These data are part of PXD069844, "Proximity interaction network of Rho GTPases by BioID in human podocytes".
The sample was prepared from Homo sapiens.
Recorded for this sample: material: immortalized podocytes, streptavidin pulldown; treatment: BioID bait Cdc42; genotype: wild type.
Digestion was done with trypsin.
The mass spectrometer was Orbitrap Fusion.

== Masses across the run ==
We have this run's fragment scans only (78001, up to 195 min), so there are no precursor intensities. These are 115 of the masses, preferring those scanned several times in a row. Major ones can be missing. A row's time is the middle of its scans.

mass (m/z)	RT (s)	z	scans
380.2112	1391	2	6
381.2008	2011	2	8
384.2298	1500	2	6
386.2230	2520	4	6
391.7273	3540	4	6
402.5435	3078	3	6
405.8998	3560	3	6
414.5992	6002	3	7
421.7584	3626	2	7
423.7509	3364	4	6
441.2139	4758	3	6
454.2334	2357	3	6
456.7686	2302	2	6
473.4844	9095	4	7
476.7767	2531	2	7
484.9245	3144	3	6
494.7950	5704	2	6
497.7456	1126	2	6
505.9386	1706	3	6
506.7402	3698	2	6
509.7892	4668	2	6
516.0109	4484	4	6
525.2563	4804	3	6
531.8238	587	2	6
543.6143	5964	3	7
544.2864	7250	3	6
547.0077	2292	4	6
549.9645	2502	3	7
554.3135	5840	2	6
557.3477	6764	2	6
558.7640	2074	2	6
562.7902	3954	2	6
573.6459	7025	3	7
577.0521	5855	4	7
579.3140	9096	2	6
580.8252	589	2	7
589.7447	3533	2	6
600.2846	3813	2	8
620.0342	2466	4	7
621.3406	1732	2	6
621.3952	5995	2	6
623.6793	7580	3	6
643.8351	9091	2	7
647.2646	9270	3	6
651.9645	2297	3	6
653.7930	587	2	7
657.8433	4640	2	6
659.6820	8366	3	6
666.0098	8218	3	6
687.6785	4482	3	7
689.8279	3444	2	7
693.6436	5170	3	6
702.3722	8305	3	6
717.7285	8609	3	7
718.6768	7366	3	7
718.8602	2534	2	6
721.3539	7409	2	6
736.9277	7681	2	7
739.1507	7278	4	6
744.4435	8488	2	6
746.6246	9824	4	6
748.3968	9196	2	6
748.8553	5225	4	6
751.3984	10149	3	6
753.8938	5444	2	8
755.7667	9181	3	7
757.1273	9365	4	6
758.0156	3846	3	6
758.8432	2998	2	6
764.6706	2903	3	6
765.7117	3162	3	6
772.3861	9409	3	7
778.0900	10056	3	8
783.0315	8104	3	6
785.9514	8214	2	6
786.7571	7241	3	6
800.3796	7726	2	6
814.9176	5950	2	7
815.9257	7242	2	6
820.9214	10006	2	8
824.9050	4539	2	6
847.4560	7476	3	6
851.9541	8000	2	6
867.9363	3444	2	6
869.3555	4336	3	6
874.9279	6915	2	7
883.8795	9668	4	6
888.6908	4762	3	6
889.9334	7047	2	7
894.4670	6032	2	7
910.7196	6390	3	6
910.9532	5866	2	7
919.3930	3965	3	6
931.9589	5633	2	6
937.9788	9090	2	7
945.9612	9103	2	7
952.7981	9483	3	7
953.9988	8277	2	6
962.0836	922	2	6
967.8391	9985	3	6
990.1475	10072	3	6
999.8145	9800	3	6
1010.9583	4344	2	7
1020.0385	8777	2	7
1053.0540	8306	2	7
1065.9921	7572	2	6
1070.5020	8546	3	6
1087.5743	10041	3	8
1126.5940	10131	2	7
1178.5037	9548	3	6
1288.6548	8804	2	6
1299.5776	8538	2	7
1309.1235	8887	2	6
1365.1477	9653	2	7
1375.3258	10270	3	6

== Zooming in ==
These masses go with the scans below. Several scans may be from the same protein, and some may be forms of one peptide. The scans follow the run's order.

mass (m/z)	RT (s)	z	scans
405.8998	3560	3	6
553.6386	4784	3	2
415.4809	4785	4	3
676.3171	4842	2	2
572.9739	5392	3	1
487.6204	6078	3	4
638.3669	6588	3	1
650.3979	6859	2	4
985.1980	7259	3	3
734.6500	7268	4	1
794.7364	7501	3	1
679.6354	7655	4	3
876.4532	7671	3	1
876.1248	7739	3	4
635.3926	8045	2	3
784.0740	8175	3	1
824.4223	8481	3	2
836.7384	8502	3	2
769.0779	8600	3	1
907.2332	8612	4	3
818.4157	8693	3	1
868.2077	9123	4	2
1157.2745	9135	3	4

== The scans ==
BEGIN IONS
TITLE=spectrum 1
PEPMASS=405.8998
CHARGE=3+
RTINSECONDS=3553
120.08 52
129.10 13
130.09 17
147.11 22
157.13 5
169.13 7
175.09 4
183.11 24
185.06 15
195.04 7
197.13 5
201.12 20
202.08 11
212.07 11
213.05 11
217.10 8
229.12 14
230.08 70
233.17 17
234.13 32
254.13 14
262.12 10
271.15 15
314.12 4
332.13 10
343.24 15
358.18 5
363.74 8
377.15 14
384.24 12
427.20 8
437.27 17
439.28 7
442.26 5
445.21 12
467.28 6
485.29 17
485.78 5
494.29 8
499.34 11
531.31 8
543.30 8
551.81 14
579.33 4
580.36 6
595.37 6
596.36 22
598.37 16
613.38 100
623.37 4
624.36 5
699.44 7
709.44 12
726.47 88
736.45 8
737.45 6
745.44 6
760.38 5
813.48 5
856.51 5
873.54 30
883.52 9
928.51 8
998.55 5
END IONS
Rank 1: LDNFINRPVK
Match confidence: 99%
Protein: Bifunctional ligase/repressor BirA (birA, P06709, Escherichia coli), a common contaminant
Peak labels:
- immonium F, 120.08
- y1-H2O, 129.10
- y1-NH3, 130.09
- y1, 147.11
- internal PV-CO, 169.13
- internal PV, 197.13
- a2, 201.12
- internal DN-CO, 202.08
- b2, 229.12
- internal DN, 230.08
- internal NF-CO, 234.13
- internal NF, 262.12
- internal NR, 271.15
- y3, 343.24
- y6++, 363.74
- internal DNF, 377.15
- internal INR, 384.24
- y7++, 437.27
- internal NRPV, 467.28
- y8-NH3++, 485.78
- y8++, 494.29
- y4, 499.34
- internal FINR, 531.31
- y9-NH3++, 543.30
- y9++, 551.81
- y5-NH3, 596.36
- y5, 613.38
- y6-NH3, 709.44
- y6, 726.47
- y7-NH3, 856.51
- y7, 873.54

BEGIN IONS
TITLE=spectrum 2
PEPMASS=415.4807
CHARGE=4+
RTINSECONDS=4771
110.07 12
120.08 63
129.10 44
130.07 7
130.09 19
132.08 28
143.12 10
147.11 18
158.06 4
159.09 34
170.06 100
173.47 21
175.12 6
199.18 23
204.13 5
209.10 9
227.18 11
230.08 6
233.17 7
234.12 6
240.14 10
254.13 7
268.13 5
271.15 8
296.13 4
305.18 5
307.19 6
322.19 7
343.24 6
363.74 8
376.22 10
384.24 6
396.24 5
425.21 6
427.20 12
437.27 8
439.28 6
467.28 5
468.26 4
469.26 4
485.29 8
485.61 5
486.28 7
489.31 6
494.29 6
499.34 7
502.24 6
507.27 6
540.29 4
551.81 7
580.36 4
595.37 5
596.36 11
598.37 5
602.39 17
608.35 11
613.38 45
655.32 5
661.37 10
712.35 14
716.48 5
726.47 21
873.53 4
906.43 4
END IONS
Relative to scan 1, the neutral mass is about 443.22 Da heavier. Shared peaks include that scan's y4, y5, y6, y6++, y7, y7++, y8++ and y9++.
Rank 1: WEKLDNFINRPVK
Match confidence: 99%
Protein: Bifunctional ligase/repressor BirA (birA, P06709, Escherichia coli), a common contaminant
Peak labels:
- immonium F, 120.08
- y1-H2O, 129.10
- y1-NH3, 130.09
- y1, 147.11
- immonium W, 159.09
- y5++, 307.19
- y3, 343.24
- y6++, 363.74
- internal INR, 384.24
- b3-NH3, 427.20
- y7++, 437.27
- internal NRPV, 467.28
- y8++, 494.29
- y4, 499.34
- b4-NH3, 540.29
- y9++, 551.81
- y5-NH3, 596.36
- y10++, 608.35
- y5, 613.38
- b5-NH3, 655.32
- y6, 726.47
- y7, 873.53

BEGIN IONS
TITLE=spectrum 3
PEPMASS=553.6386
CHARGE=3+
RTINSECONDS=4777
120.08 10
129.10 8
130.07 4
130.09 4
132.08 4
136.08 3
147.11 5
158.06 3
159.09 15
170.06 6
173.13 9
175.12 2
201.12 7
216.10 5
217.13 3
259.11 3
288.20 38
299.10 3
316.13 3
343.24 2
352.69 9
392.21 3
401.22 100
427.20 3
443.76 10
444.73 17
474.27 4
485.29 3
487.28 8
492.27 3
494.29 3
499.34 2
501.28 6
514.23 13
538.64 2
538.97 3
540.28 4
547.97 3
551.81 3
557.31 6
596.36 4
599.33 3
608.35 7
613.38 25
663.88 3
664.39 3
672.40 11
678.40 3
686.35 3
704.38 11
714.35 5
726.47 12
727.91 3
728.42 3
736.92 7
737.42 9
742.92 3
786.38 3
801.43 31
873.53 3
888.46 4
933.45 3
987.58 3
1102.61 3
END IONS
The same neutral mass as scan 2, at another charge and at about the same time. The peaks in common include that scan's y3, y4, y5, y6, y7, y8++, y9++ and y10++.
Rank 1: WEKLDNFINRPVK
Match confidence: 99%
Protein: Bifunctional ligase/repressor BirA (birA, P06709, Escherichia coli), a common contaminant
Peak labels:
- immonium F, 120.08
- y1-H2O, 129.10
- y1-NH3, 130.09
- y1, 147.11
- immonium W, 159.09
- b2, 316.13
- y3, 343.24
- b3-NH3, 427.20
- y8++, 494.29
- y4, 499.34
- b4-NH3, 540.28
- parent-NH3+++, 547.97
- y9++, 551.81
- b4, 557.31
- y10++, 608.35
- y5, 613.38
- y11-NH3++, 663.88
- y11-NH3++ iso1, 664.39
- y11++, 672.40
- y6, 726.47
- y12-H2O++, 727.91
- y12-H2O++ iso1, 728.42
- y12++, 736.92
- y12++ iso1, 737.42
- b6, 786.38
- y7, 873.53
- b7, 933.45
- y8, 987.58
- y9, 1102.61

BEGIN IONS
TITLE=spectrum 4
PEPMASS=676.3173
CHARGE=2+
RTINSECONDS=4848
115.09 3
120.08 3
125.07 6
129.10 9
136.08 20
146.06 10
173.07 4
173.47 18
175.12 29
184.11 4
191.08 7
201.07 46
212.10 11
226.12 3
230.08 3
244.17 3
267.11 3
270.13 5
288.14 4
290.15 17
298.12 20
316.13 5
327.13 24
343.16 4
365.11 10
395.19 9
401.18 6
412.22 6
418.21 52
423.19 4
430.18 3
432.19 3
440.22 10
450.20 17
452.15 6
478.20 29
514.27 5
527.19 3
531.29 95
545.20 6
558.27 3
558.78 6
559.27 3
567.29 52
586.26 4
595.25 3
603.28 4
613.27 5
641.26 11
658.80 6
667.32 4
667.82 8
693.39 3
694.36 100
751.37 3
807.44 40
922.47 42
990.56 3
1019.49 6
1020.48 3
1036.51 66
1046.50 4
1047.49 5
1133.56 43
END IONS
Rank 1: W(+31.99)PNDLYLQDR
Match confidence: 90%
Protein: Bifunctional ligase/repressor BirA (birA, P06709, Escherichia coli), a common contaminant
Peak labels:
- immonium Y, 136.08
- y1, 175.12
- internal PN-CO, 184.11
- a1, 191.08
- internal PN, 212.10
- internal ND, 230.08
- a2, 288.14
- y2, 290.15
- b2-H2O, 298.12
- b2, 316.13
- internal PND, 327.13
- internal NDL, 343.16
- y3-NH3, 401.18
- y3, 418.21
- b3, 430.18
- internal PNDL, 440.22
- y4-NH3, 514.27
- b4-H2O, 527.19
- y4, 531.29
- b4, 545.20
- y9-NH3++, 558.78
- y9++, 567.29
- internal PNDLY, 603.28
- b5-NH3, 641.26
- parent-H2O++, 667.32
- y5, 694.36
- y6, 807.44
- y7, 922.47
- y8-NH3, 1019.49
- y8, 1036.51
- y9, 1133.56

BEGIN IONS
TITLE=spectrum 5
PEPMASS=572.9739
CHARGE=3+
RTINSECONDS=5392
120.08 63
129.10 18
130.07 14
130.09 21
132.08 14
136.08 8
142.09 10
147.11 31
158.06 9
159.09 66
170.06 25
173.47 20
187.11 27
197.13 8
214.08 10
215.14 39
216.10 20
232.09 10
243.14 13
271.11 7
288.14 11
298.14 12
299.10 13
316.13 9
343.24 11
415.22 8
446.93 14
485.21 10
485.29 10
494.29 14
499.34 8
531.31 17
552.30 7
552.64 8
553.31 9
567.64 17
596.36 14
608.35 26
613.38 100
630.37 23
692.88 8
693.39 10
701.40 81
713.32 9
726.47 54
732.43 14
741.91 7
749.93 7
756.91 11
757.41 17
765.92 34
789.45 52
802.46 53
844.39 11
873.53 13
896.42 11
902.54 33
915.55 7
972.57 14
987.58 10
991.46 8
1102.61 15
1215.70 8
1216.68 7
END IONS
Compared with scan 3, the neutral mass is about 58.01 Da heavier. Recurring here: that scan's y4, y5, y6, y7, y8, y8++, y9 and y10++. Moved by the same mass, divided by the ion's charge: scan 3's b6 to 844.39, b7 to 991.46, y11++ to 701.40, y12++ to 765.92.
Rank 1: WEK(+58.01)LDNFINRPVK
Match confidence: 75%
Protein: Bifunctional ligase/repressor BirA (birA, P06709, Escherichia coli), a common contaminant, if the peptide is right
Peak labels:
- immonium F, 120.08
- y1-H2O, 129.10
- y1-NH3, 130.09
- y1, 147.11
- immonium W, 159.09
- internal PV, 197.13
- a2, 288.14
- b2, 316.13
- y3, 343.24
- internal K(+58.01)LD, 415.22
- b3-NH3, 485.21
- y8++, 494.29
- y4, 499.34
- internal FINR, 531.31
- y5-NH3, 596.36
- y10++, 608.35
- y5, 613.38
- y11-NH3++, 692.88
- y11-NH3++ iso1, 693.39
- y11++, 701.40
- b5-NH3, 713.32
- y6, 726.47
- y12-H2O++, 756.91
- y12-NH3++, 757.41
- y12++, 765.92
- b6, 844.39
- y7, 873.53
- y8, 987.58
- b7, 991.46
- y9, 1102.61
- y10, 1215.70

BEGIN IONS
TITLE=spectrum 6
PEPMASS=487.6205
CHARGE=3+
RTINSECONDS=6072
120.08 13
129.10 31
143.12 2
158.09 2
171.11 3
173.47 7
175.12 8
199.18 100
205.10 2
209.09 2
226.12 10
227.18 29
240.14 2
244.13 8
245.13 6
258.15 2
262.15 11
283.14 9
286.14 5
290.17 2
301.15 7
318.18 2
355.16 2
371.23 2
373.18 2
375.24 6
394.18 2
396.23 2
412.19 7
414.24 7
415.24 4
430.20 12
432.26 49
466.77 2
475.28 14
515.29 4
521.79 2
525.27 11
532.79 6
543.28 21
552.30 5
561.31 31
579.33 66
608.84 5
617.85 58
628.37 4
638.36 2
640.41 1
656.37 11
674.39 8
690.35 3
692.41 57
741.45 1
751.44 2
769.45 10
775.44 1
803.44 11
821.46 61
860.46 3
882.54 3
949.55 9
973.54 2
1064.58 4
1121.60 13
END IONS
Rank 1: LIIGDKEIFGISR
Match confidence: 99%
Protein: Bifunctional ligase/repressor BirA (birA, P06709, Escherichia coli), a common contaminant
Peak labels:
- immonium F, 120.08
- internal IG-CO, 143.12
- y1-NH3, 158.09
- internal IG, 171.11
- y1, 175.12
- a2, 199.18
- internal FG, 205.10
- b2, 227.18
- internal KE-H2O, 240.14
- internal DK, 244.13
- y2-NH3, 245.13
- internal KE, 258.15
- y2, 262.15
- internal IGD, 286.14
- y5++, 290.17
- internal GDK, 301.15
- internal IFG, 318.18
- internal DKE-H2O, 355.16
- internal KEI, 371.23
- internal DKE, 373.18
- y3, 375.24
- internal IGDK, 414.24
- y4-NH3, 415.24
- internal GDKE, 430.20
- y4, 432.26
- y8-NH3++, 466.77
- y8++, 475.28
- y9++, 532.79
- y10-H2O++, 552.30
- y10++, 561.31
- y5, 579.33
- y11-H2O++, 608.84
- y11++, 617.85
- b6, 640.41
- y12++, 674.39
- y6, 692.41
- b7-H2O, 751.44
- b7, 769.45
- y7-H2O, 803.44
- y7, 821.46
- b8, 882.54
- y8, 949.55
- y9, 1064.58
- y10, 1121.60

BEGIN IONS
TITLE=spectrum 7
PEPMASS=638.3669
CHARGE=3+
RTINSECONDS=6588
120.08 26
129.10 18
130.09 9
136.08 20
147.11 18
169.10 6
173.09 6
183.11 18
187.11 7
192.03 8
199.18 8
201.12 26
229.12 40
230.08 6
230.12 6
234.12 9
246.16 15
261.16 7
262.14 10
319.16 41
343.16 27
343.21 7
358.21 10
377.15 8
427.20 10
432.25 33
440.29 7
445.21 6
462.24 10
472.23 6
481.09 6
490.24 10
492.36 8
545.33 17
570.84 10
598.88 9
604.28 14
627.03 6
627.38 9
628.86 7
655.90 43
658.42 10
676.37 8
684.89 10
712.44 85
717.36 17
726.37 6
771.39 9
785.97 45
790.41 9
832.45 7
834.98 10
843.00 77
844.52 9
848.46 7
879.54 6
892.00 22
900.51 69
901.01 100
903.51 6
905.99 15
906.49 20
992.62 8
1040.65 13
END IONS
Against scan 1, the neutral mass is about 697.40 Da heavier. Recurring here: scan 1's b2 and y1. Moved by the same mass, divided by the ion's charge: scan 1's y3 to 1040.65 (y9 here), y6++ to 712.44 (y12++ here), y7++ to 785.97 (y13++ here), y8++ to 843.00 (y14++ here), y9++ to 900.51 (y15++ here).
Rank 1: LDNFINRPVK(+58.01)LIIGDK
Match confidence: 75%
Protein: Bifunctional ligase/repressor BirA (birA, P06709, Escherichia coli), a common contaminant, if the peptide is right
Peak labels:
- immonium F, 120.08
- y1-H2O, 129.10
- y1-NH3, 130.09
- y1, 147.11
- a2, 201.12
- b2, 229.12
- internal DN, 230.08
- internal FI, 261.16
- y2, 262.14
- y3, 319.16
- b3, 343.16
- internal DNF, 377.15
- y4, 432.25
- a4, 462.24
- b4, 490.24
- y5, 545.33
- y10++, 598.88
- y11++, 655.90
- y6, 658.42
- b11-NH3++, 676.37
- b11++, 684.89
- y12++, 712.44
- b6, 717.36
- y13++, 785.97
- y14++, 843.00
- y7, 844.52
- y15-NH3++, 892.00
- y15++, 900.51
- y15++ iso1, 901.01
- y9, 1040.65

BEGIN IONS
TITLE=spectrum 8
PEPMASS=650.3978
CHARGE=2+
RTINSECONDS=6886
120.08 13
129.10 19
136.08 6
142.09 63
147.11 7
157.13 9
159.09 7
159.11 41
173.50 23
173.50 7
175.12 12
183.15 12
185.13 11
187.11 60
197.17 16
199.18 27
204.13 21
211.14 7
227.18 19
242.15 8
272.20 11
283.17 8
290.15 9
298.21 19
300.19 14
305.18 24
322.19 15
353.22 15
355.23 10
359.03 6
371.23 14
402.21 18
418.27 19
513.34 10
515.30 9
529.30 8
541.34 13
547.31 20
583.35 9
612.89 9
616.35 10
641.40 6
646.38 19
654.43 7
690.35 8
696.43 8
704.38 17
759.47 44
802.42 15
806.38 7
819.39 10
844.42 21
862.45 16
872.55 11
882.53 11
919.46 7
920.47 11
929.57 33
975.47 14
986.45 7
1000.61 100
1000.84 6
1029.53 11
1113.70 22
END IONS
Rank 1: K(+58.01)LAGILVELTGK
Match confidence: 75%
Protein: Bifunctional ligase/repressor BirA (birA, P06709, Escherichia coli), a common contaminant, if the peptide is right
Peak labels:
- y1-H2O, 129.10
- y1, 147.11
- internal LA-CO, 157.13
- a1, 159.11
- internal LA, 185.13
- y2-NH3, 187.11
- internal IL-CO, 199.18
- y2, 204.13
- internal IL, 227.18
- internal LAG, 242.15
- a2, 272.20
- b2-NH3, 283.17
- b2, 300.19
- y3, 305.18
- b3-H2O, 353.22
- internal LAGI, 355.23
- b3, 371.23
- y4, 418.27
- a5, 513.34
- y5-H2O, 529.30
- b5, 541.34
- y5, 547.31
- parent-H2O++, 641.40
- y6, 646.38
- b6, 654.43
- y7, 759.47
- y8, 872.55
- b8, 882.53
- y9, 929.57
- y10, 1000.61
- y11, 1113.70

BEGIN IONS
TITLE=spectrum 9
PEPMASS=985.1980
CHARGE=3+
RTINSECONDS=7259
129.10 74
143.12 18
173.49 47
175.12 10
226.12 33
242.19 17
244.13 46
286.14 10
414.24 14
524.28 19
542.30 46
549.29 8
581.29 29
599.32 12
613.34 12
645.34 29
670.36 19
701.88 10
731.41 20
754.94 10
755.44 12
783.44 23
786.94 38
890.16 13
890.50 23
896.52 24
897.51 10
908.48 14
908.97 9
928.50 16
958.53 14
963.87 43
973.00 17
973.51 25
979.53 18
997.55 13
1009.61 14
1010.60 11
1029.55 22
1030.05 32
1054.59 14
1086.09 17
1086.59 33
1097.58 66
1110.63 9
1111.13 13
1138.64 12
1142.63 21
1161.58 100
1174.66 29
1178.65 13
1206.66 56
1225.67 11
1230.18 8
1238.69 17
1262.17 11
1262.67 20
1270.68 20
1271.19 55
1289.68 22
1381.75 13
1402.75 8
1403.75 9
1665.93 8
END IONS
Rank 1: GIDKQGALLLEQDGIIKPWM(+15.99)GGEISLR
Match confidence: 99%
Protein: Bifunctional ligase/repressor BirA (birA, P06709, Escherichia coli), a common contaminant
Peak labels:
- a2, 143.12
- y1, 175.12
- internal IK, 242.19
- internal DK, 244.13
- b3, 286.14
- b4, 414.24
- b5-H2O, 524.28
- b5, 542.30
- y10-CH4SO++, 549.29
- y10++, 581.29
- b6, 599.32
- y11++, 645.34
- b7, 670.36
- y12++, 701.88
- y7, 731.41
- y14-CH4SO++, 754.94
- y14-CH4SO++ iso1, 755.44
- b8, 783.44
- y14++, 786.94
- y24+++, 890.16
- y24+++ iso1, 890.50
- b9, 896.52
- y16++, 908.48
- y25+++, 928.50
- parent-CH4SO+++, 963.87
- y17++, 973.00
- y17++ iso1, 973.51
- parent-NH3+++, 979.53
- y18-CH4SO++, 997.55
- b10, 1009.61
- y18++, 1029.55
- y18++ iso1, 1030.05
- y19++, 1086.09
- y19++ iso1, 1086.59
- y10-CH4SO, 1097.58
- y20-CH4SO++, 1110.63
- y20-CH4SO++ iso1, 1111.13
- b11, 1138.64
- y20++, 1142.63
- y10, 1161.58
- y22-CH4SO++, 1174.66
- y22++, 1206.66
- y11-CH4SO, 1225.67
- y23-CH4SO++, 1238.69
- y23-NH3++, 1262.17
- y23-NH3++ iso1, 1262.67
- y23++, 1270.68
- y23++ iso1, 1271.19
- y11, 1289.68
- b13, 1381.75
- y12, 1402.75
- y12 iso1, 1403.75

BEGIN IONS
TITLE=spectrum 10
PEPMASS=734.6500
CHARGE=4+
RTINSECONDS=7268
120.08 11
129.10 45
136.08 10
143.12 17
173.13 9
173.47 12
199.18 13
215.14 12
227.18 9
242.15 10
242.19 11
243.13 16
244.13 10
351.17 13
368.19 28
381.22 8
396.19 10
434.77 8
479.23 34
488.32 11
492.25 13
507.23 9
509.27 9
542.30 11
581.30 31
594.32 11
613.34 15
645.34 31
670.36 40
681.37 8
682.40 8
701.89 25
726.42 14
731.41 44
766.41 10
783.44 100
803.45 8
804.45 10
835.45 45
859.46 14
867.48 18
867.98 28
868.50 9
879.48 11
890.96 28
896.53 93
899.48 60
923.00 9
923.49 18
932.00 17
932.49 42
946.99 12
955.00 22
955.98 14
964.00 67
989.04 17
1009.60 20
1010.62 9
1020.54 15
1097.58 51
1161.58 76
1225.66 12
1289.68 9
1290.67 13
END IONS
Rank 1: GIDKQGALLLEQD(-18.01)GIIKPWM(+15.99)GGEISLR
Match confidence: 35%
Protein: Bifunctional ligase/repressor BirA (birA, P06709, Escherichia coli), a common contaminant, if the peptide is right
Peak labels:
- a2, 143.12
- internal LL-CO, 199.18
- internal LE-CO, 215.14
- internal LL, 227.18
- internal GAL, 242.15
- internal IK, 242.19
- internal LE, 243.13
- internal DK, 244.13
- internal D(-18.01)GII, 381.22
- internal QD(-18.01)GI, 396.19
- y4, 488.32
- b5, 542.30
- y10++, 581.30
- y11-CH4SO++, 613.34
- y11++, 645.34
- b7, 670.36
- y12++, 701.89
- y7, 731.41
- b8-NH3, 766.41
- b8, 783.44
- y15-CH4SO++, 803.45
- y15++, 835.45
- y16-CH4SO++, 867.48
- y16-CH4SO++ iso1, 867.98
- y16-NH3++, 890.96
- b9, 896.53
- y16++, 899.48
- y17-CH4SO++, 932.00
- y17-H2O++, 955.00
- y17++, 964.00
- b10, 1009.60
- y18++, 1020.54
- y10-CH4SO, 1097.58
- y10, 1161.58
- y11, 1289.68

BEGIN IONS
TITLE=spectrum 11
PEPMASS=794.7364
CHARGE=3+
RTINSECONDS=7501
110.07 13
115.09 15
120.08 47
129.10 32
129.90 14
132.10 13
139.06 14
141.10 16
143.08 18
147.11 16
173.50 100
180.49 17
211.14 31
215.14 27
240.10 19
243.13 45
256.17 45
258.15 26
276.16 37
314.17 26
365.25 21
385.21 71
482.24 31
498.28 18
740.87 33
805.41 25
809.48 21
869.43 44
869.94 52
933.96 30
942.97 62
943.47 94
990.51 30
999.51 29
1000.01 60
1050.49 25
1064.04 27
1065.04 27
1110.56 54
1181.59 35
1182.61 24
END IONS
Rank 1: AALELFEQEGLAPYLSRW(+31.99)EK
Match confidence: 80%
Protein: Bifunctional ligase/repressor BirA (birA, P06709, Escherichia coli), a common contaminant, if the peptide is right
Peak labels:
- a2, 115.09
- immonium F, 120.08
- y1-H2O, 129.10
- b2, 143.08
- y1, 147.11
- internal LE-CO, 215.14
- internal LE, 243.13
- b3, 256.17
- y2-H2O, 258.15
- y2, 276.16
- internal ALE, 314.17
- b4, 385.21
- b5, 498.28
- y12++, 740.87
- y14++, 869.43
- y14++ iso1, 869.94
- y15-H2O++, 933.96
- y15++, 942.97
- y15++ iso1, 943.47
- y16-H2O++, 990.51
- y16++, 999.51
- y16++ iso1, 1000.01
- y17++, 1064.04
- y8, 1110.56
- y9, 1181.59

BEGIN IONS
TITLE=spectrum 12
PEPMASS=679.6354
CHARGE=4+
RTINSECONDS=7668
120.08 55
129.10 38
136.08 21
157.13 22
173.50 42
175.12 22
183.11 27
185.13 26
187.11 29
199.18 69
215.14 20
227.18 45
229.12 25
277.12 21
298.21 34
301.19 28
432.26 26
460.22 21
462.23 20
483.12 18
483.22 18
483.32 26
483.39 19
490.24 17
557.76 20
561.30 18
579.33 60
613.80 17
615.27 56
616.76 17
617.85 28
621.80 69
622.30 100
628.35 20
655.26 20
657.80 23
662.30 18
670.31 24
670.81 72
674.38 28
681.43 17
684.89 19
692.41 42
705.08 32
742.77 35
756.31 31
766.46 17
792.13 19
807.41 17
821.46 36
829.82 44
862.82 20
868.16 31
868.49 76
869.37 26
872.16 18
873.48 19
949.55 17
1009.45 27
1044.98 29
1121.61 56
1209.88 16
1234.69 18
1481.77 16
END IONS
Against scan 6, the neutral mass is about 1254.67 Da heavier. Shared peaks include that scan's y5, y6, y7, y8, y10, y10++, y11++ and y12++.
Rank 1: LDNFINRPVK(+58.01)LIIGDKEIFGISR
Match confidence: 70%
Protein: Bifunctional ligase/repressor BirA (birA, P06709, Escherichia coli), a common contaminant, if the peptide is right
Peak labels:
- immonium F, 120.08
- y1, 175.12
- b2, 229.12
- y4, 432.26
- b4, 490.24
- y10++, 561.30
- y5, 579.33
- y11++, 617.85
- b10++, 628.35
- y12++, 674.38
- b11++, 684.89
- y6, 692.41
- y18+++, 705.08
- y19+++, 742.77
- y7, 821.46
- y21+++, 829.82
- y22+++, 868.16
- y22+++ iso1, 868.49
- b7, 873.48
- y8, 949.55
- y10, 1121.61
- y11, 1234.69

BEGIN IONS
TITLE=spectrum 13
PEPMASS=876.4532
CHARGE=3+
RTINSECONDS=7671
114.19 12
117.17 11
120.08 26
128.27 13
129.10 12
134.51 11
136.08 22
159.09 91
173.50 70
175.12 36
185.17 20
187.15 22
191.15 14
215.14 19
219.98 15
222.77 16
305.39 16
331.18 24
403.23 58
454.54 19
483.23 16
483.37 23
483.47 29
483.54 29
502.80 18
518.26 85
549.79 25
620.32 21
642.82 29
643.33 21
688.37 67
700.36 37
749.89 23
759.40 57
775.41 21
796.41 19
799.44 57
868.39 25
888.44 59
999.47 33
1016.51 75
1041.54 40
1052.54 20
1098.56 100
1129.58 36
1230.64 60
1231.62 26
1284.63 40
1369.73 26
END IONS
Rank 1: RVEESVVNQGWITLQEAGIN(+0.98)LDR
Match confidence: 99%
Protein: Bifunctional ligase/repressor BirA (birA, P06709, Escherichia coli), a common contaminant
Peak labels:
- b2-NH3++, 120.08
- immonium W, 159.09
- y1, 175.12
- internal IT-CO, 187.15
- internal IT, 215.14
- y3, 403.23
- y4, 518.26
- b10++, 549.79
- b11++, 642.82
- y6, 688.37
- b6, 700.36
- b13++, 749.89
- y7, 759.40
- b7, 799.44
- y8, 888.44
- y9-NH3, 999.47
- y9, 1016.51
- b9, 1041.54
- b10, 1098.56
- y10, 1129.58
- y11, 1230.64
- b11, 1284.63

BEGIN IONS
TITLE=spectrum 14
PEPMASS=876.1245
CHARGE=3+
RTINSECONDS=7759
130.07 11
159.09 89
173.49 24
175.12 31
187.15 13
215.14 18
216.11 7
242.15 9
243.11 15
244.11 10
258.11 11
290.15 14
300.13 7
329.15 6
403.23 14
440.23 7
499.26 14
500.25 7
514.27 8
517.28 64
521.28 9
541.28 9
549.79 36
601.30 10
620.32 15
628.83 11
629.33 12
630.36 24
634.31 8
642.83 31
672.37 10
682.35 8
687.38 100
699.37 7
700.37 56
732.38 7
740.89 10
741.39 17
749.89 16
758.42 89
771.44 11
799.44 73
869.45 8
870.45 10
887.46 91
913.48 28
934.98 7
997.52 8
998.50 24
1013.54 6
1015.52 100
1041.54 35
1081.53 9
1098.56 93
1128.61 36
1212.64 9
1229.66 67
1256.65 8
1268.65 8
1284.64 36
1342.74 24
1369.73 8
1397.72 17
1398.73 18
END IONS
Compared with scan 13, this peptide measures about 0.99 Da lighter. Recurring here: scan 13's b9, b10, b10++, b11, b11++, b13++, y1 and y3. Moved by the same mass: scan 13's y4 to 517.28, y6 to 687.38, y7 to 758.42, y8 to 887.46, y9 to 1015.52.
Rank 1: RVEESVVNQGWITLQEAGINLDR
Match confidence: 99%
Protein: Bifunctional ligase/repressor BirA (birA, P06709, Escherichia coli), a common contaminant
Peak labels:
- immonium W, 159.09
- y1, 175.12
- internal IT-CO, 187.15
- internal IT, 215.14
- internal GW-CO, 216.11
- internal LQ, 242.15
- internal NQ, 243.11
- internal GW, 244.11
- internal QE, 258.11
- y2, 290.15
- internal NQG, 300.13
- internal QEA, 329.15
- y3, 403.23
- y4-H2O, 499.26
- y4-NH3, 500.25
- b4, 514.27
- y4, 517.28
- b9++, 521.28
- b10-NH3++, 541.28
- b10++, 549.79
- b5, 601.30
- y5, 630.36
- b11-NH3++, 634.31
- b11++, 642.83
- a6, 672.37
- b6-H2O, 682.35
- y6, 687.38
- b12++, 699.37
- b6, 700.37
- b13-H2O++, 740.89
- y7-NH3, 741.39
- b13++, 749.89
- y7, 758.42
- a7, 771.44
- b7, 799.44
- y8-H2O, 869.45
- y8, 887.46
- b8, 913.48
- b16++, 934.98
- y9-H2O, 997.52
- y9-NH3, 998.50
- y18++, 1013.54
- y9, 1015.52
- b9, 1041.54
- b10-NH3, 1081.53
- b10, 1098.56
- y10, 1128.61
- y11-NH3, 1212.64
- y11, 1229.66
- a11, 1256.65
- b11, 1284.64
- y12, 1342.74
- a12, 1369.73
- b12, 1397.72
- b12 iso1, 1398.73

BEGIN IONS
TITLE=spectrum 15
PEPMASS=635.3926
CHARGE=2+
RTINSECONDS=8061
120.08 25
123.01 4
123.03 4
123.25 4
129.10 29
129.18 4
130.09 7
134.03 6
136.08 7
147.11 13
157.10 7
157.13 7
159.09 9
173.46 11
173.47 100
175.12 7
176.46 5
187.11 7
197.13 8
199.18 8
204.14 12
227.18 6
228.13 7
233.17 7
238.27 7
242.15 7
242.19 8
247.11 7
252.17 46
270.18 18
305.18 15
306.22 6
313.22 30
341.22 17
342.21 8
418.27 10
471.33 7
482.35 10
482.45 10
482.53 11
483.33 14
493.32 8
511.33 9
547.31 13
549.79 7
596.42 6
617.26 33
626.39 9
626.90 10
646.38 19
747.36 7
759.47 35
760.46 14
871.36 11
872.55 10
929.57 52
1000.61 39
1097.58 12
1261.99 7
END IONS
Rank 1: (+27.99)-KLAGILVELTGK
Match confidence: 85%
Protein: Bifunctional ligase/repressor BirA (birA, P06709, Escherichia coli), a common contaminant
Peak labels:
- a1, 129.10
- y1-NH3, 130.09
- y1, 147.11
- b1, 157.10
- y2-NH3, 187.11
- internal IL-CO, 199.18
- y2, 204.14
- internal IL, 227.18
- internal LAG, 242.15
- a2, 242.19
- b2-H2O, 252.17
- b2, 270.18
- y3, 305.18
- a3, 313.22
- b3, 341.22
- internal LVE, 342.21
- y4, 418.27
- a5, 483.33
- b5, 511.33
- y5, 547.31
- parent-H2O++, 626.39
- parent-H2O++ iso1, 626.90
- y6, 646.38
- y7, 759.47
- y8, 872.55
- y9, 929.57
- y10, 1000.61

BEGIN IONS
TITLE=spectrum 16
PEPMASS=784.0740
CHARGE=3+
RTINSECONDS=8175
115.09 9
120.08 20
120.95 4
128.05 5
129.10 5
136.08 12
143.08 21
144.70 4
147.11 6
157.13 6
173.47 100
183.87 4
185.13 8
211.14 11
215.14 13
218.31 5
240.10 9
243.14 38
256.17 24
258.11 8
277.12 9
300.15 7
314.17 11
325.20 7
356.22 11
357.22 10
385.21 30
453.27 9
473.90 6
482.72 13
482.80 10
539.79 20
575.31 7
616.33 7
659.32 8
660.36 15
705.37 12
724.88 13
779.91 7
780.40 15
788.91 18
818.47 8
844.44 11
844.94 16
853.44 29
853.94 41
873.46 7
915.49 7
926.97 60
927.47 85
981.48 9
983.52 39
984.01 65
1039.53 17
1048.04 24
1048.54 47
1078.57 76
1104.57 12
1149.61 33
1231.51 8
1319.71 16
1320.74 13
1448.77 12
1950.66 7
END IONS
Rank 1: AALELFEQEGLAPYLSRWEK
Match confidence: 99%
Protein: Bifunctional ligase/repressor BirA (birA, P06709, Escherichia coli), a common contaminant
Peak labels:
- a2, 115.09
- immonium F, 120.08
- y1-H2O, 129.10
- immonium Y, 136.08
- b2, 143.08
- y1, 147.11
- internal AL-CO, 157.13
- internal AL, 185.13
- internal LE-CO, 215.14
- internal EQ-H2O, 240.10
- internal LE, 243.14
- b3, 256.17
- internal EQ, 258.11
- internal FE, 277.12
- internal ALE, 314.17
- internal LEL, 356.22
- a4, 357.22
- b4, 385.21
- y8++, 539.79
- y9++, 575.31
- y11++, 660.36
- y5, 705.37
- y12++, 724.88
- y13-H2O++, 779.91
- y13-NH3++, 780.40
- y13++, 788.91
- y6, 818.47
- y14-H2O++, 844.44
- y14-H2O++ iso1, 844.94
- y14++, 853.44
- y14++ iso1, 853.94
- y15++, 926.97
- y15++ iso1, 927.47
- y16++, 983.52
- y16++ iso1, 984.01
- y17-NH3++, 1039.53
- y17++, 1048.04
- y17++ iso1, 1048.54
- y8, 1078.57
- y18++, 1104.57
- y9, 1149.61
- y11, 1319.71
- y12, 1448.77

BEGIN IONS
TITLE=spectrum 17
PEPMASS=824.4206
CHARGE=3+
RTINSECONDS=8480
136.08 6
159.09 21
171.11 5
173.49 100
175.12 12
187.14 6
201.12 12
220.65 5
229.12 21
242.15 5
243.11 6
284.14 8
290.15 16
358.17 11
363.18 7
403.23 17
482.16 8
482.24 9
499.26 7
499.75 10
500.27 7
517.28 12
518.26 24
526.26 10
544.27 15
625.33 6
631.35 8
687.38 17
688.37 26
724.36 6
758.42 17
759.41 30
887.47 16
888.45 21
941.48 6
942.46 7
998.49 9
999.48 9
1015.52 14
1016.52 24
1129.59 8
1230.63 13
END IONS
Relative to scan 13, this peptide measures about 156.10 Da lighter. Recurring here: that scan's y3, y4, y6, y7, y8, y9, y10 and y11. Shifted by that mass: that scan's b6 to 544.27 (b5 here), b10 to 942.46 (b9 here).
Rank 1: VEESVVNQGWITLQEAGIN(+0.98)LDR
Match confidence: 95%
Protein: Bifunctional ligase/repressor BirA (birA, P06709, Escherichia coli), a common contaminant
Peak labels:
- immonium W, 159.09
- internal GI, 171.11
- y1, 175.12
- a2, 201.12
- b2, 229.12
- internal LQ, 242.15
- internal NQ, 243.11
- y2, 290.15
- b3, 358.17
- y3, 403.23
- y9-H2O++, 499.75
- y4, 518.26
- b5-H2O, 526.26
- b5, 544.27
- b6-H2O, 625.33
- y5, 631.35
- y6, 688.37
- y7, 759.41
- y8, 888.45
- b9, 942.46
- y9-H2O, 998.49
- y9-NH3, 999.48
- y9, 1016.52
- y10, 1129.59
- y11, 1230.63

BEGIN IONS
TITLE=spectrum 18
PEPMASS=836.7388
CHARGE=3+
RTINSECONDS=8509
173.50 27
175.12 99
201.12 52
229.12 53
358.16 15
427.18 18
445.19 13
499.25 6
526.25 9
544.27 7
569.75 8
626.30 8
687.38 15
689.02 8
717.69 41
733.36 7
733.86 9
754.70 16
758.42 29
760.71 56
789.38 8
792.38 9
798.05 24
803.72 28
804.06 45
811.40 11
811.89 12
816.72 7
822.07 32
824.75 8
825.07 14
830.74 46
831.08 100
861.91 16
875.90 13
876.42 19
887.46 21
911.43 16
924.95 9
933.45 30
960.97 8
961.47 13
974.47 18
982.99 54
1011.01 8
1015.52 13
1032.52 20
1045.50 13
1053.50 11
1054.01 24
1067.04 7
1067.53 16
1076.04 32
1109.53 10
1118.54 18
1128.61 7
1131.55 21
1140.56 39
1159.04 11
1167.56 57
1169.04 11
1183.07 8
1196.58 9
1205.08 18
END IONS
Rank 1: no reliable match

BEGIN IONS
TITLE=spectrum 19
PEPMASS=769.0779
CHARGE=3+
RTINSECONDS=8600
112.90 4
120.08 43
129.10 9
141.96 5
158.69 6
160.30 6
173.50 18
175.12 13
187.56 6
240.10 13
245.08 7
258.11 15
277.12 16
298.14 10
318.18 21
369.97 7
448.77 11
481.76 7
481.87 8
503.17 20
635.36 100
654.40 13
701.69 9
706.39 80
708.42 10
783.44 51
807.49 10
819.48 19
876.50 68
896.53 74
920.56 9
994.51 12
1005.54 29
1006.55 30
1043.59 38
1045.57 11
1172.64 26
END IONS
Rank 1: ELRAALELFEQEGLAPYLSR
Match confidence: 99%
Protein: Bifunctional ligase/repressor BirA (birA, P06709, Escherichia coli), a common contaminant
Peak labels:
- immonium F, 120.08
- y1, 175.12
- internal EQ-H2O, 240.10
- internal EQ, 258.11
- internal FE, 277.12
- y5++, 318.18
- b8++, 448.77
- y5, 635.36
- b6, 654.40
- y6, 706.39
- b7, 783.44
- y7, 819.48
- y8, 876.50
- b8, 896.53
- y9, 1005.54
- y9 iso1, 1006.55
- b9, 1043.59
- b10, 1172.64

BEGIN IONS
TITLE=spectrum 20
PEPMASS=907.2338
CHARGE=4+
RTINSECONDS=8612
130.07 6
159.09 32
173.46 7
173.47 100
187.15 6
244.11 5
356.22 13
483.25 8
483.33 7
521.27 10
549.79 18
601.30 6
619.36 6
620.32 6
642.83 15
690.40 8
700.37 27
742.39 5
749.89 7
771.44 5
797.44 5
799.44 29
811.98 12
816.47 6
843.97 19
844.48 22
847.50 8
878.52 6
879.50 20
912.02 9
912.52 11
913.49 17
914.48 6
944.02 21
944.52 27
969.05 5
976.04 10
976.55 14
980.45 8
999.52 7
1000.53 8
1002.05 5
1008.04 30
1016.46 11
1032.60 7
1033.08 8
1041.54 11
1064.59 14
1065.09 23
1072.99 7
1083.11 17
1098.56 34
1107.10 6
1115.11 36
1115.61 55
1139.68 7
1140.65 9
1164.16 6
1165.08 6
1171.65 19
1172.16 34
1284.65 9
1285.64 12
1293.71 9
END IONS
Relative to scan 14, the neutral mass is about 999.55 Da heavier. Shared peaks include scan 14's b8, b9, b9++, b10, b10++, b11, b11++ and b13++.
Rank 1: RVEESVVNQGWITLQEAGINLDRNTLAAM(+15.99)LIR
Match confidence: 90%
Protein: Bifunctional ligase/repressor BirA (birA, P06709, Escherichia coli), a common contaminant
Peak labels:
- immonium W, 159.09
- internal GW, 244.11
- b9++, 521.27
- b10++, 549.79
- b5, 601.30
- y5, 619.36
- b11++, 642.83
- y6, 690.40
- b6, 700.37
- b13++, 749.89
- a7, 771.44
- b7, 799.44
- y15-CH4SO++, 811.98
- y15++, 843.97
- y15++ iso1, 844.48
- y16-CH4SO++, 847.50
- y16++, 879.50
- y17-CH4SO++, 912.02
- y17-CH4SO++ iso1, 912.52
- b8, 913.49
- y17++, 944.02
- y17++ iso1, 944.52
- y18-CH4SO++, 976.04
- y18-CH4SO++ iso1, 976.55
- y18++, 1008.04
- y19-CH4SO++, 1032.60
- b9, 1041.54
- y19++, 1064.59
- y19++ iso1, 1065.09
- y20-CH4SO++, 1083.11
- b10, 1098.56
- y20++, 1115.11
- y20++ iso1, 1115.61
- y21++, 1171.65
- y21++ iso1, 1172.16
- b11, 1284.65

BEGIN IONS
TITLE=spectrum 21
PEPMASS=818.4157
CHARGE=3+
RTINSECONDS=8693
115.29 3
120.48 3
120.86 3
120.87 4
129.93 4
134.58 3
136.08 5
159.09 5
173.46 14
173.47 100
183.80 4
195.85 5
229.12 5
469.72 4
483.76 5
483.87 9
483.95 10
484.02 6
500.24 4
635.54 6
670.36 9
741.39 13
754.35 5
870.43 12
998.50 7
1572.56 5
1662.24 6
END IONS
Rank 1: VEESVVNQGWITLQEAGIN(-17.03)LDR
Match confidence: 35%
Protein: Bifunctional ligase/repressor BirA (birA, P06709, Escherichia coli), a common contaminant, if the peptide is right
Peak labels:
- immonium W, 159.09
- b2, 229.12
- y6, 670.36
- y7, 741.39
- y8, 870.43
- y9, 998.50

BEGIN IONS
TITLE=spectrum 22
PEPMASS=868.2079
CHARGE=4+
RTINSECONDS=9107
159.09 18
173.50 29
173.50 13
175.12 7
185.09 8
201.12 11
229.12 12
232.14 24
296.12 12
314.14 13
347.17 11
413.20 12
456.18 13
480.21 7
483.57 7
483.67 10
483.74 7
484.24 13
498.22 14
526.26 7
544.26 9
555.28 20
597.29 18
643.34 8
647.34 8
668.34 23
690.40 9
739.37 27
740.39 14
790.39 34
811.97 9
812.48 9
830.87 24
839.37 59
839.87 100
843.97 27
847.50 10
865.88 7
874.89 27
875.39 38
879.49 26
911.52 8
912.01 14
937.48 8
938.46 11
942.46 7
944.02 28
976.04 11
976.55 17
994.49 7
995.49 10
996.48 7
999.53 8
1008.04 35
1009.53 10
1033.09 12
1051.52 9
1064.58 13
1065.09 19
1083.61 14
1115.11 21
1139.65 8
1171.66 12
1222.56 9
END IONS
Compared with scan 20, the neutral mass is about 156.10 Da lighter. Recurring here: that scan's y6, y15++, y16++, y17++, y18++, y19++, y20++ and y21++. Shifted by that mass: scan 20's b6 to 544.26 (b5 here), b10 to 942.46 (b9 here).
Rank 1: VEESVVNQGWITLQEAGINLDRNTLAAM(+15.99)LIR
Match confidence: 90%
Protein: Bifunctional ligase/repressor BirA (birA, P06709, Escherichia coli), a common contaminant
Peak labels:
- immonium W, 159.09
- y1, 175.12
- a2, 201.12
- b2, 229.12
- b5-H2O, 526.26
- b5, 544.26
- y6, 690.40
- y15-CH4SO++, 811.97
- y15-CH4SO++ iso1, 812.48
- y15++, 843.97
- y16-CH4SO++, 847.50
- y16++, 879.49
- y17-CH4SO++, 912.01
- b9, 942.46
- y17++, 944.02
- y18-NH3++, 999.53
- y18++, 1008.04
- y19++, 1064.58
- y20++, 1115.11
- y21-CH4SO++, 1139.65
- y21++, 1171.66

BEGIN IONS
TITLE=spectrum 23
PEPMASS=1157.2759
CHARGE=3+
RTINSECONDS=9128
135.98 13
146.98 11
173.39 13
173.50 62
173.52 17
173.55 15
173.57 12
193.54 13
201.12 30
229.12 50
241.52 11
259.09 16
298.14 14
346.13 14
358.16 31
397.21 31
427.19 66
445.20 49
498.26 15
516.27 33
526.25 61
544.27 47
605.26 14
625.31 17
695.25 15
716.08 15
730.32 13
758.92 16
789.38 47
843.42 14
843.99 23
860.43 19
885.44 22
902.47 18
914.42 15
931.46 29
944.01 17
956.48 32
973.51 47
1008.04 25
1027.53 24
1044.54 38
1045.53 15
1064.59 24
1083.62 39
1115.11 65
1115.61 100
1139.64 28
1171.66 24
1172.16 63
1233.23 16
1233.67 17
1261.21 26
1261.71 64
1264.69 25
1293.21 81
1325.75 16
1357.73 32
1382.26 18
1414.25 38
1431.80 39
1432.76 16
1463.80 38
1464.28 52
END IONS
The same neutral mass as scan 22, in a different charge state and at about the same time. Recurring here: scan 22's b2, b5, y17++, y18++, y19++, y20++ and y21++.
Rank 1: VEESVVNQGWITLQEAGINLDRNTLAAM(+15.99)LIR
Match confidence: 90%
Protein: Bifunctional ligase/repressor BirA (birA, P06709, Escherichia coli), a common contaminant
Peak labels:
- a2, 201.12
- b2, 229.12
- b3, 358.16
- b4-H2O, 427.19
- b4, 445.20
- a5, 516.27
- b5-H2O, 526.25
- b5, 544.27
- y13++, 758.92
- b8, 885.44
- y17++, 944.01
- y18++, 1008.04
- y19++, 1064.59
- y20++, 1115.11
- y20++ iso1, 1115.61
- y21++, 1171.66
- y21++ iso1, 1172.16
- y23-CH4SO++, 1261.21
- y23-CH4SO++ iso1, 1261.71
- y22++, 1264.69
- y23++, 1293.21
- y25-CH4SO++, 1382.26
- y25++, 1414.25
- y26-CH4SO++, 1431.80
- y26++, 1463.80

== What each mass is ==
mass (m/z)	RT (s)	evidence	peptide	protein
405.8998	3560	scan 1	LDNFINRPVK	birA of Escherichia coli, a contaminant
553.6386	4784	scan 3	WEKLDNFINRPVK	birA of Escherichia coli, a contaminant
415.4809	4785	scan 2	WEKLDNFINRPVK	birA of Escherichia coli, a contaminant
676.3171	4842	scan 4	W(+31.99)PNDLYLQDR	birA of Escherichia coli, a contaminant
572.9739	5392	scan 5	WEK(+58.01)LDNFINRPVK (uncertain)	birA of Escherichia coli, a contaminant, if the peptide is right
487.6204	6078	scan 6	LIIGDKEIFGISR	birA of Escherichia coli, a contaminant
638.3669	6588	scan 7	LDNFINRPVK(+58.01)LIIGDK (uncertain)	birA of Escherichia coli, a contaminant, if the peptide is right
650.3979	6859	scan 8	K(+58.01)LAGILVELTGK (uncertain)	birA of Escherichia coli, a contaminant, if the peptide is right
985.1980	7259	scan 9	GIDKQGALLLEQDGIIKPWM(+15.99)GGEISLR	birA of Escherichia coli, a contaminant
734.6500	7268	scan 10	GIDKQGALLLEQD(-18.01)GIIKPWM(+15.99)GGEISLR (only a guess)	birA of Escherichia coli, a contaminant, if the peptide is right
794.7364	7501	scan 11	AALELFEQEGLAPYLSRW(+31.99)EK (uncertain)	birA of Escherichia coli, a contaminant, if the peptide is right
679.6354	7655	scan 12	LDNFINRPVK(+58.01)LIIGDKEIFGISR (uncertain)	birA of Escherichia coli, a contaminant, if the peptide is right
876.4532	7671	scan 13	RVEESVVNQGWITLQEAGIN(+0.98)LDR	birA of Escherichia coli, a contaminant
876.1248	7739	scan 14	RVEESVVNQGWITLQEAGINLDR	birA of Escherichia coli, a contaminant
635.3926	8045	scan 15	(+27.99)-KLAGILVELTGK	birA of Escherichia coli, a contaminant
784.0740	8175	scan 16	AALELFEQEGLAPYLSRWEK	birA of Escherichia coli, a contaminant
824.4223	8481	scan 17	VEESVVNQGWITLQEAGIN(+0.98)LDR	birA of Escherichia coli, a contaminant
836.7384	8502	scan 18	unassigned	-
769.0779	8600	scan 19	ELRAALELFEQEGLAPYLSR	birA of Escherichia coli, a contaminant
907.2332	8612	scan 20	RVEESVVNQGWITLQEAGINLDRNTLAAM(+15.99)LIR	birA of Escherichia coli, a contaminant
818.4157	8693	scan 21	VEESVVNQGWITLQEAGIN(-17.03)LDR (only a guess)	birA of Escherichia coli, a contaminant, if the peptide is right
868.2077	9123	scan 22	VEESVVNQGWITLQEAGINLDRNTLAAM(+15.99)LIR	birA of Escherichia coli, a contaminant
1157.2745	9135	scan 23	VEESVVNQGWITLQEAGINLDRNTLAAM(+15.99)LIR	birA of Escherichia coli, a contaminant

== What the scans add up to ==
- Scans 1, 2, 3, 4, 6, 9, 13, 14, 15, 16, 17, 19, 20, 22 and 23: 12 peptides of Bifunctional ligase/repressor BirA (birA, P06709, Escherichia coli), a common contaminant. These scans cover residues 173-194 and 213-317 of its 321 residues. Scans 5, 7, 8, 10, 11, 12 and 21 may belong here too.